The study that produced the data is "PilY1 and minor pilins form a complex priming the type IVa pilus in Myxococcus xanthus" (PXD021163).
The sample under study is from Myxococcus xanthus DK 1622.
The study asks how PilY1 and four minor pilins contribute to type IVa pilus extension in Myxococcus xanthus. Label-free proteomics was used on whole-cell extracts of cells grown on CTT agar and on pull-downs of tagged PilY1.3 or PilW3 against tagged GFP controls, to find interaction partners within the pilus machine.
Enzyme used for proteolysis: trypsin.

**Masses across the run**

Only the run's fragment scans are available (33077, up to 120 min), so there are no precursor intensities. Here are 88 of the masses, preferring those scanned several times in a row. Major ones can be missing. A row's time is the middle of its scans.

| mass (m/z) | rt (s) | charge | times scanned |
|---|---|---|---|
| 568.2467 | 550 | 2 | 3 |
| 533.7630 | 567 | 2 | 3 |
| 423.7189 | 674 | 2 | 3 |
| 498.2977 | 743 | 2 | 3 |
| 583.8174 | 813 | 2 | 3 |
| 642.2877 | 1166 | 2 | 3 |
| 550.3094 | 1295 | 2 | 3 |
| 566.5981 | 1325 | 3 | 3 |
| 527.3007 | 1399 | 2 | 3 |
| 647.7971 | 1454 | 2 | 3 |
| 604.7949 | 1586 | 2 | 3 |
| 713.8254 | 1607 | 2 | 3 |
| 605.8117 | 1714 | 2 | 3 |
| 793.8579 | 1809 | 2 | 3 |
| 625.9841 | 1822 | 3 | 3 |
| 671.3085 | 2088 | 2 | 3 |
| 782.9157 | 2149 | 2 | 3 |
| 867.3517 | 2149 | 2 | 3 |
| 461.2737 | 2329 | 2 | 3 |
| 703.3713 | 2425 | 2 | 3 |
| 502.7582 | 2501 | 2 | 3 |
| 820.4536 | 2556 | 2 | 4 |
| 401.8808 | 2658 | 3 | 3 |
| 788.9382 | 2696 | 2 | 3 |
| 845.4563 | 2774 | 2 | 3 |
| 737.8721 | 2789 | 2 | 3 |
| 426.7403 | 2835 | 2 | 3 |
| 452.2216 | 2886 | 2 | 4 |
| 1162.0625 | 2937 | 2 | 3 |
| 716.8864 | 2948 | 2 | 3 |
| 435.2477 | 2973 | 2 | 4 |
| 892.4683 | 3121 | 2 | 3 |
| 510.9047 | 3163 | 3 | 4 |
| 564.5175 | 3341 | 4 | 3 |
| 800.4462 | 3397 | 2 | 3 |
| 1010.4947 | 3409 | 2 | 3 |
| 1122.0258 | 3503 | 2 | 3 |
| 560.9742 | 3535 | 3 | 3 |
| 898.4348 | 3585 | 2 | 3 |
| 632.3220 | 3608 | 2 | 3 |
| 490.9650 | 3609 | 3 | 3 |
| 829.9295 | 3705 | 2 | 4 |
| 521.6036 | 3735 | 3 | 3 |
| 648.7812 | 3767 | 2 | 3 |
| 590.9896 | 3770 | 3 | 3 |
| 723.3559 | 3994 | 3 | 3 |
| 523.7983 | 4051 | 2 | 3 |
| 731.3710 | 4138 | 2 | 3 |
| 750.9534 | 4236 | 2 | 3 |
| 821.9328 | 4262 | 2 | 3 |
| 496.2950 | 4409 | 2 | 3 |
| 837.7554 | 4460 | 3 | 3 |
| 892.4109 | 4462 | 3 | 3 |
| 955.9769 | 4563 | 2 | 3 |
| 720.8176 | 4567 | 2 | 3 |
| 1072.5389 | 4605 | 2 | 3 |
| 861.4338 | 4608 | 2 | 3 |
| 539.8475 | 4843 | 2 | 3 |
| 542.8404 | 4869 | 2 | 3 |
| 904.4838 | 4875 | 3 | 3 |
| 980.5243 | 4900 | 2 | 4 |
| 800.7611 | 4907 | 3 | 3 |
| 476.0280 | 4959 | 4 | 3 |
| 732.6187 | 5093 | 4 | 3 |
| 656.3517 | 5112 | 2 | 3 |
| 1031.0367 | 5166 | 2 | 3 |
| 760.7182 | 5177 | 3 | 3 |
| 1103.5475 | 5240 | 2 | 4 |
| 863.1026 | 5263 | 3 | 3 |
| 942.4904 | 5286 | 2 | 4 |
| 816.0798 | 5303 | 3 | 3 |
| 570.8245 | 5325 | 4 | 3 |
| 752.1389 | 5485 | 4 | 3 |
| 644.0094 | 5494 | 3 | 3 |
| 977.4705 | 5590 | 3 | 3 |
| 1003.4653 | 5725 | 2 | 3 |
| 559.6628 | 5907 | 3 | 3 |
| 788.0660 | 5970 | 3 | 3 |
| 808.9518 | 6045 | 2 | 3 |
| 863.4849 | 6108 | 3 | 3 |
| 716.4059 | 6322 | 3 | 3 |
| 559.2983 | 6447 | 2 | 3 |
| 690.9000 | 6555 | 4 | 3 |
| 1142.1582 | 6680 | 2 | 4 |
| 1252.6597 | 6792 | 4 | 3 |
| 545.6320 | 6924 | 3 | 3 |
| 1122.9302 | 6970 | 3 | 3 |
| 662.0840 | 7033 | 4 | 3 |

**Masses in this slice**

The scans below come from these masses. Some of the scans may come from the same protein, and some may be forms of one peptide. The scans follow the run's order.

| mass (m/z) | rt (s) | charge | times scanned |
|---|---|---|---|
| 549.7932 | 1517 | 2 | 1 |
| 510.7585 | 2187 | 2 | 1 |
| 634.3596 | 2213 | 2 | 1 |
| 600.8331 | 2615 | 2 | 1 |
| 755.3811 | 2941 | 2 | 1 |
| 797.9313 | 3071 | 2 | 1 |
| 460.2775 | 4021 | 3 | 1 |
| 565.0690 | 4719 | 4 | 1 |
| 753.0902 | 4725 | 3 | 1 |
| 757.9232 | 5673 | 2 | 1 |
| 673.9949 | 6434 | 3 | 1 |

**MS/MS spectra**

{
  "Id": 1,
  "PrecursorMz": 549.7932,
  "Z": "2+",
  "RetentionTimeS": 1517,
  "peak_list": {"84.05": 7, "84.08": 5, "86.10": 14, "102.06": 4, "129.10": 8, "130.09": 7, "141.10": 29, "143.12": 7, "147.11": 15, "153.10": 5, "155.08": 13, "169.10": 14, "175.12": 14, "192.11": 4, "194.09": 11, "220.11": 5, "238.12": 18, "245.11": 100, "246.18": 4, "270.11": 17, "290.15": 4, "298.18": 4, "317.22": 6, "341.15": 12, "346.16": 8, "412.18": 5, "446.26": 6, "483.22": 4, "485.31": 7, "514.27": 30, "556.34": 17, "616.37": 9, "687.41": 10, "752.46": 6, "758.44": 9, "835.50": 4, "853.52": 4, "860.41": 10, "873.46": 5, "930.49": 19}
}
Assigned peaks:
| m/z | ion |
|---|---|
| 514.27 | y11 2+ |
| 141.10 | a2 |
| 930.49 | y10 |
| 270.11 | internal PGD |
| 147.11 | y1 |
| 169.10 | b2 |
| 341.15 | b4 |
| 687.41 | y7 |
| 758.44 | y8 |
| 616.37 | y6 |
| 129.10 | y1-H2O |
| 130.09 | y1-NH3 |
| 84.05 | imm(E-H2O) |
| 317.22 | y3 |
| 446.26 | y4 |
| 873.46 | y9 |
| 84.08 | imm(K-NH3) |
| 412.18 | b5 |
| 246.18 | y2 |
| 102.06 | imm(E) |
| 483.22 | b6 |
Candidate: APGDAAAVEAVK
Probability correct: 99%
Protein: Adventurous gliding motility protein AgmK (agmK, Q1D2V1)

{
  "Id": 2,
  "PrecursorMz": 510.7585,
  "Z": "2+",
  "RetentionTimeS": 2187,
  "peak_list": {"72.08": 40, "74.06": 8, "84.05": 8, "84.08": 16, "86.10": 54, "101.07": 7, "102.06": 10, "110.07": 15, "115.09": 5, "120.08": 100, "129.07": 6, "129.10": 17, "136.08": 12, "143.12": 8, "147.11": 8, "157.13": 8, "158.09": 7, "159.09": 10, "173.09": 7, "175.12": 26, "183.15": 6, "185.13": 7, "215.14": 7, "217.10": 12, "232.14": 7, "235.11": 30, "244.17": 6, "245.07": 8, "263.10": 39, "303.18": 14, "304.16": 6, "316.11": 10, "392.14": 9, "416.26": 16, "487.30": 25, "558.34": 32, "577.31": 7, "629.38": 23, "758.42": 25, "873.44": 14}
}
Assigned peaks:
| m/z | ion |
|---|---|
| 120.08 | imm(F) |
| 86.10 | imm(L/I) |
| 263.10 | b2 |
| 558.34 | y6 |
| 235.11 | a2 |
| 175.12 | y1 |
| 487.30 | y5 |
| 758.42 | y8 |
| 629.38 | y7 |
| 416.26 | y4 |
| 303.18 | y3 |
| 873.44 | y9 |
| 316.11 | internal DEA |
| 102.06 | imm(E) |
| 392.14 | b3 |
| 245.07 | internal DE |
| 84.05 | imm(E-H2O) |
| 157.13 | internal AL-CO |
| 101.07 | internal AG-CO |
| 232.14 | y2 |
| 158.09 | y1-NH3 |
| 185.13 | internal AL |
| 129.07 | internal AG |
Candidate: FDEAAALAGR
Probability correct: 99%
Protein: Adventurous gliding motility protein AgmK (agmK, Q1D2V1)

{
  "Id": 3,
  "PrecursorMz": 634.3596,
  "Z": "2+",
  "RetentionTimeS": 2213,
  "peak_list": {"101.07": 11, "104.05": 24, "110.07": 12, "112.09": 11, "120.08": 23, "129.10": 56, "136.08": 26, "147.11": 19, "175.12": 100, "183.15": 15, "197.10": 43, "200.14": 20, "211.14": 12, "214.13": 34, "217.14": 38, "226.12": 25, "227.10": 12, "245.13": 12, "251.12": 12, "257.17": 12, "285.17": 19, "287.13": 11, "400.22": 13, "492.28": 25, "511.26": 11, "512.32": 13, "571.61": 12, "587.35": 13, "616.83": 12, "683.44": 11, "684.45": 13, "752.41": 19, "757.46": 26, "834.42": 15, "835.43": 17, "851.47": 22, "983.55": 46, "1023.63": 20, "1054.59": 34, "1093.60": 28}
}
Assigned peaks:
| m/z | ion |
|---|---|
| 175.12 | y1 |
| 983.55 | y9 |
| 197.10 | b2-NH3 |
| 214.13 | b2 |
| 1054.59 | y10 |
| 1093.60 | b11 |
| 757.46 | y7 |
| 492.28 | y9 2+ |
| 851.47 | b9 |
| 752.41 | b8 |
| 285.17 | b3 |
| 587.35 | y5 |
| 400.22 | y3-NH3 |
| 227.10 | internal PE |
| 257.17 | a3 |
| 511.26 | b5 |
| 287.13 | y2-NH3 |
| 112.09 | imm(R-NH3) |
Candidate: GRAPEAVAVLER
Probability correct: 99%
Protein: Adventurous gliding motility protein AgmK (agmK, Q1D2V1)

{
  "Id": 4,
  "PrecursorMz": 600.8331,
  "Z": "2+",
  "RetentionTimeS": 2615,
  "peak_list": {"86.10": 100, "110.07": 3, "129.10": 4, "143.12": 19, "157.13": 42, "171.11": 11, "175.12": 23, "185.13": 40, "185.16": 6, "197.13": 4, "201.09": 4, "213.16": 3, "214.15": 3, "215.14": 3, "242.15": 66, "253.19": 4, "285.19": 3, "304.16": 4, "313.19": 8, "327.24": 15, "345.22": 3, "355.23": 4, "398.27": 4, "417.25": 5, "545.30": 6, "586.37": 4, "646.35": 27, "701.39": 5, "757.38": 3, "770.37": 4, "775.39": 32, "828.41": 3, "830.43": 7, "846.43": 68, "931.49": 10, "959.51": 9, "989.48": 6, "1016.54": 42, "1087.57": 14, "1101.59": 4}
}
Assigned peaks:
| m/z | ion |
|---|---|
| 86.10 | imm(L/I) |
| 846.43 | y7 |
| 242.15 | b3 |
| 1016.54 | y9 |
| 157.13 | a2 |
| 185.13 | b2 |
| 775.39 | y6 |
| 646.35 | y5 |
| 175.12 | y1 |
| 143.12 | internal GL-CO |
| 327.24 | a4 |
| 1087.57 | y10 |
| 171.11 | internal GL |
| 959.51 | y8 |
| 313.19 | internal AGLA |
| 545.30 | y4 |
| 417.25 | y3 |
| 201.09 | internal AE |
| 304.16 | y2 |
| 355.23 | b4 |
| 757.38 | y6-H2O |
| 828.41 | y7-H2O |
| 214.15 | a3 |
Candidate: LAGLAETQLER
Probability correct: 99%
Protein: Adventurous gliding motility protein AgmK (agmK, Q1D2V1)

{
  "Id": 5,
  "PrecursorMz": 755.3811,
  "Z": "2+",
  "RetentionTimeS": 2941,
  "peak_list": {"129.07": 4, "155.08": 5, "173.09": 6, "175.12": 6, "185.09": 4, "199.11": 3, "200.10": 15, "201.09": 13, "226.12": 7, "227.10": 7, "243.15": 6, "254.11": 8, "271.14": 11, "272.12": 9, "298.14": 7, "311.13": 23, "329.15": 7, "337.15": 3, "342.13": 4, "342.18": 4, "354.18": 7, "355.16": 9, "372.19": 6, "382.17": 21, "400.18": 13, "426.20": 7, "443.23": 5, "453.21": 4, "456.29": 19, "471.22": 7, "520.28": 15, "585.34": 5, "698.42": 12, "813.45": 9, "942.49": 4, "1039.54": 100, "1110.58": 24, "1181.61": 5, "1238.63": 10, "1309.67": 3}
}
Assigned peaks:
| m/z | ion |
|---|---|
| 1039.54 | y9 |
| 1110.58 | y10 |
| 311.13 | b4-H2O |
| 382.17 | b5-H2O |
| 456.29 | y4 |
| 200.10 | internal AAG |
| 520.28 | y9 2+ |
| 201.09 | b2 |
| 400.18 | b5 |
| 698.42 | y6 |
| 271.14 | internal AAGA |
| 1238.63 | y12 |
| 272.12 | b3 |
| 813.45 | y7 |
| 254.11 | b3-H2O |
| 471.22 | b6 |
| 329.15 | b4 |
| 227.10 | internal PE |
| 298.14 | internal APE |
| 173.09 | a2 |
| 175.12 | y1 |
| 372.19 | a5 |
| 443.23 | a6 |
| 585.34 | y5 |
| 1181.61 | y11 |
| 453.21 | b6-H2O |
| 129.07 | internal AG |
| 942.49 | y8 |
| 342.13 | internal PED |
| 1309.67 | y13 |
| 199.11 | internal PE-CO |
Candidate: EAAGAAPEDLEPLAR
Probability correct: 99%
Protein: Adventurous gliding motility protein AgmK (agmK, Q1D2V1)

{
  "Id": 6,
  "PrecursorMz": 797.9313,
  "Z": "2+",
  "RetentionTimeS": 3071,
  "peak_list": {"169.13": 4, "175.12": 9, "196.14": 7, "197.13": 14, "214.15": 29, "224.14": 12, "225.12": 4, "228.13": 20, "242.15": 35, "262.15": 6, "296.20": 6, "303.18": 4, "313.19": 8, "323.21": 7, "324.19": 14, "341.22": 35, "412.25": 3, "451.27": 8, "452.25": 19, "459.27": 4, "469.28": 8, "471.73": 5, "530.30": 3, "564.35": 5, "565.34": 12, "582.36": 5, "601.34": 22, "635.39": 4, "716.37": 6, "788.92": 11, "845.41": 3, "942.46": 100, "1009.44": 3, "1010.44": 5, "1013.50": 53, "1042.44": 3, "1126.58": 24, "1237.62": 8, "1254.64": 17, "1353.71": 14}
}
Assigned peaks:
| m/z | ion |
|---|---|
| 942.46 | y9 |
| 1013.50 | y10 |
| 242.15 | b2 |
| 341.22 | b3 |
| 214.15 | a2 |
| 1126.58 | y11 |
| 601.34 | y6 |
| 228.13 | internal VQ |
| 452.25 | b4-NH3 |
| 1254.64 | y12 |
| 324.19 | b3-NH3 |
| 1353.71 | y13 |
| 224.14 | b2-H2O |
| 565.34 | b5-NH3 |
| 788.92 | precursor-H2O 2+ |
| 175.12 | y1 |
| 469.28 | b4 |
| 451.27 | b4-H2O |
| 1237.62 | y12-NH3 |
| 313.19 | internal QLA |
| 323.21 | b3-H2O |
| 716.37 | y7 |
| 471.73 | y9 2+ |
| 582.36 | b5 |
| 564.35 | b5-H2O |
| 225.12 | b2-NH3 |
| 459.27 | y4 |
| 635.39 | b6-H2O |
| 303.18 | y2 |
| 412.25 | internal VQLA |
| 530.30 | y5 |
| 845.41 | y8 |
Candidate: QLVQLAPEDAAGVQR
Probability correct: 99%
Protein: Adventurous gliding motility protein AgmK (agmK, Q1D2V1)

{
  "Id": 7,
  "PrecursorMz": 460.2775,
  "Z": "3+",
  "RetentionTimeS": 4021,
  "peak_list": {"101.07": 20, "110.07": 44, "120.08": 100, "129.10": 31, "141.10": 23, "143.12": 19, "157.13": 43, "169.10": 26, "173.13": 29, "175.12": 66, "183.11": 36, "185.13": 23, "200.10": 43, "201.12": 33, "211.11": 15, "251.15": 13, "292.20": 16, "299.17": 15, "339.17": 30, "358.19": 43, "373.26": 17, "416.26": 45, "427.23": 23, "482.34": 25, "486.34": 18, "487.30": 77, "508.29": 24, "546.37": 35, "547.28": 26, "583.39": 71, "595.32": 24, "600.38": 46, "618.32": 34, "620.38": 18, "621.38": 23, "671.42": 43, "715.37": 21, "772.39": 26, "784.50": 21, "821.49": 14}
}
Assigned peaks:
| m/z | ion |
|---|---|
| 487.30 | y4 |
| 175.12 | y1 |
| 600.38 | y5 |
| 416.26 | y3 |
| 671.42 | y6 |
| 200.10 | b2 |
| 595.32 | b6 |
| 427.23 | b4 |
| 784.50 | y7 |
| 101.07 | imm(Q) |
| 299.17 | b3 |
Candidate: AQVQPALALALQR
Probability correct: 99%
Protein: Adventurous gliding motility protein AgmK (agmK, Q1D2V1)

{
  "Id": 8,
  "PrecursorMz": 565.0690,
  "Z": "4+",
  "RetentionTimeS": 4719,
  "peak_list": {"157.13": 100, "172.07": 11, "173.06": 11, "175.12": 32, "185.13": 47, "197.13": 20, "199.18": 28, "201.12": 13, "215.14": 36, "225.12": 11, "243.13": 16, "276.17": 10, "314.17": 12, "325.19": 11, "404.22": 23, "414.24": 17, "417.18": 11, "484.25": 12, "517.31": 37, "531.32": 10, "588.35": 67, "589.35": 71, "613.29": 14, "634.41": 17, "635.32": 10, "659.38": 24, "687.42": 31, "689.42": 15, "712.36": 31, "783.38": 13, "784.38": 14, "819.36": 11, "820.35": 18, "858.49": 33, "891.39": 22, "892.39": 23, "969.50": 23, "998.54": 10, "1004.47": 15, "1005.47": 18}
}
Assigned peaks:
| m/z | ion |
|---|---|
| 157.13 | a2 |
| 588.35 | b11 2+ |
| 185.13 | b2 |
| 858.49 | y16 2+ |
| 712.36 | y6 |
| 969.50 | y9 |
| 634.41 | internal PGRPLL |
| 613.29 | y5 |
| 484.25 | y4 |
| 314.17 | b3 |
Candidate: ALELDPGRPLLLGTVVEHAEK
Probability correct: 90%
Protein: Adventurous gliding motility protein AgmK (agmK, Q1D2V1)

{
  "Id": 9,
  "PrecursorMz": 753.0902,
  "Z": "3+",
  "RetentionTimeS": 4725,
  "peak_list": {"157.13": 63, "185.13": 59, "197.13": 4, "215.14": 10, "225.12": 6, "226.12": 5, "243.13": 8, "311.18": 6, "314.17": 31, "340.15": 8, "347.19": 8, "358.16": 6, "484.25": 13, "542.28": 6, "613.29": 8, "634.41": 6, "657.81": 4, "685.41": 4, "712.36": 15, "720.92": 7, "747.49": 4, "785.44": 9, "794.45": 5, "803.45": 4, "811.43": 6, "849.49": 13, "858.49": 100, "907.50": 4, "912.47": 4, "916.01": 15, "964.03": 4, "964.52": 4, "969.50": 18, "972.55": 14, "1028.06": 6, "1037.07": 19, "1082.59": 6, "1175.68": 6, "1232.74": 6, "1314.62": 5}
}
Same neutral mass as scan 8, in a different charge state and at about the same time. The peaks in common include scan 8's b2, b3, y4, y5, y6, y9 and y16 2+.
Assigned peaks:
| m/z | ion |
|---|---|
| 858.49 | y16 2+ |
| 157.13 | a2 |
| 185.13 | b2 |
| 314.17 | b3 |
| 1037.07 | y19 2+ |
| 969.50 | y9 |
| 712.36 | y6 |
| 916.01 | y17 2+ |
| 972.55 | y18 2+ |
| 849.49 | y16-H2O 2+ |
| 484.25 | y4 |
| 215.14 | internal LE-CO |
| 243.13 | internal LE |
| 613.29 | y5 |
| 340.15 | internal ELD-H2O |
| 347.19 | y3 |
| 1082.59 | y10 |
| 634.41 | internal PGRPLL |
| 811.43 | y7 |
| 358.16 | internal ELD |
| 311.18 | internal PGR |
| 542.28 | b5 |
| 225.12 | internal LE-H2O |
| 1175.68 | b11 |
| 1028.06 | y19-H2O 2+ |
| 912.47 | y8 |
| 907.50 | y17-NH3 2+ |
| 964.03 | y18-NH3 2+ |
Candidate: ALELDPGRPLLLGTVVEHAEK
Probability correct: 99%
Protein: Adventurous gliding motility protein AgmK (agmK, Q1D2V1)

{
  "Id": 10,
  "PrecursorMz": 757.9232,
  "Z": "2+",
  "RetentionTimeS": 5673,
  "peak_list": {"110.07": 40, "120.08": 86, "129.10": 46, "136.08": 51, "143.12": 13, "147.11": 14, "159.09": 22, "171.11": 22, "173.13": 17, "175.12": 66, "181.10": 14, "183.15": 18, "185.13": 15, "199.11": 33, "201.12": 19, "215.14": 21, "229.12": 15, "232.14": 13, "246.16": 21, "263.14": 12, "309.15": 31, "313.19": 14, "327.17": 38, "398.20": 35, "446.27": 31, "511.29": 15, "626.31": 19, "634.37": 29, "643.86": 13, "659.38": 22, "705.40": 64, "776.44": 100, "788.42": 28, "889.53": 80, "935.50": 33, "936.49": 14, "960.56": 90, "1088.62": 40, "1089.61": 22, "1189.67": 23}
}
Assigned peaks:
| m/z | ion |
|---|---|
| 776.44 | y7 |
| 960.56 | y9 |
| 120.08 | imm(F) |
| 889.53 | y8 |
| 175.12 | y1 |
| 705.40 | y6 |
| 1088.62 | y10 |
| 327.17 | internal PTQ |
| 398.20 | internal PTQA |
| 199.11 | internal PT |
| 309.15 | internal PTQ-H2O |
| 634.37 | y5 |
| 1189.67 | y11 |
| 171.11 | internal PT-CO |
| 246.16 | y2 |
| 201.12 | a2 |
| 626.31 | b6 |
| 229.12 | b2 |
| 511.29 | internal PTQAL |
| 185.13 | internal AL |
| 181.10 | internal PT-H2O |
| 313.19 | internal QAL |
| 643.86 | y12 2+ |
Candidate: LDPTQALAAFQLAR
Probability correct: 99%
Protein: Adventurous gliding motility protein AgmK (agmK, Q1D2V1)

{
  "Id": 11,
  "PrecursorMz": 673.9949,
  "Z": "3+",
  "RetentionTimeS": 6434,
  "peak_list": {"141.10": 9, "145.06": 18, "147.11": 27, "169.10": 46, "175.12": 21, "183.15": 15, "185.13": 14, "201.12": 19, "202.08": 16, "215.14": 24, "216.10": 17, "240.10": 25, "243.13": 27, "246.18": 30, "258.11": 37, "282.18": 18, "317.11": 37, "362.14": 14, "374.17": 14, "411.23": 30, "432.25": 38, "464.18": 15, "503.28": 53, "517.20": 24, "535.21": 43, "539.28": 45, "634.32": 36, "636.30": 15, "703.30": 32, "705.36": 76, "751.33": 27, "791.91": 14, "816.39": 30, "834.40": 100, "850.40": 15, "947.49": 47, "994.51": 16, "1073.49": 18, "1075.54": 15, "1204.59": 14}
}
Assigned peaks:
| m/z | ion |
|---|---|
| 834.40 | y8 |
| 705.36 | y7 |
| 503.28 | y5 |
| 947.49 | y9 |
| 169.10 | internal AP |
| 539.28 | internal PAIEQ |
| 535.21 | b6 |
| 432.25 | y4 |
| 258.11 | internal EQ |
| 317.11 | b4 |
| 634.32 | y6 |
| 703.30 | b8 |
| 411.23 | internal PAIE |
| 246.18 | y2 |
| 816.39 | b9 |
| 243.13 | internal IE |
| 147.11 | y1 |
| 240.10 | internal EQ-H2O |
| 215.14 | internal IE-CO |
| 517.20 | b6-H2O |
| 1073.49 | b11 |
| 282.18 | internal PAI |
| 145.06 | b2 |
| 202.08 | b3 |
| 1075.54 | y10 |
| 464.18 | b5 |
| 1204.59 | y11 |
| 185.13 | internal AI |
| 141.10 | internal AP-CO |
Candidate: SGGDFAPAIEQIEAMAGEVK
Probability correct: 99%
Protein: Adventurous gliding motility protein AgmK (agmK, Q1D2V1)

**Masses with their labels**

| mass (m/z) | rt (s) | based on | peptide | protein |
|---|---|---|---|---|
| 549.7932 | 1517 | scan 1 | APGDAAAVEAVK | agmK |
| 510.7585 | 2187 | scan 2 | FDEAAALAGR | agmK |
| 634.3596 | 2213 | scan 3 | GRAPEAVAVLER | agmK |
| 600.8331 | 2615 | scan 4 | LAGLAETQLER | agmK |
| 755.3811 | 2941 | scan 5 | EAAGAAPEDLEPLAR | agmK |
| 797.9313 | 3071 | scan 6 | QLVQLAPEDAAGVQR | agmK |
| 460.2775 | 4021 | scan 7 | AQVQPALALALQR | agmK |
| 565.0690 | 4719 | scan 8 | ALELDPGRPLLLGTVVEHAEK | agmK |
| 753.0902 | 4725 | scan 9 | ALELDPGRPLLLGTVVEHAEK | agmK |
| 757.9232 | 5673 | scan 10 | LDPTQALAAFQLAR | agmK |
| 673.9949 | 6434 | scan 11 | SGGDFAPAIEQIEAMAGEVK | agmK |

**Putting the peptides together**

- Scans 1, 2, 3, 4, 5, 6, 7, 8, 9, 10 and 11: 10 peptides of Adventurous gliding motility protein AgmK (agmK, Q1D2V1). These scans cover residues 44-63, 118-129, 171-184, 239-272, 315-326, 350-379 and 390-410 of its 3822 residues.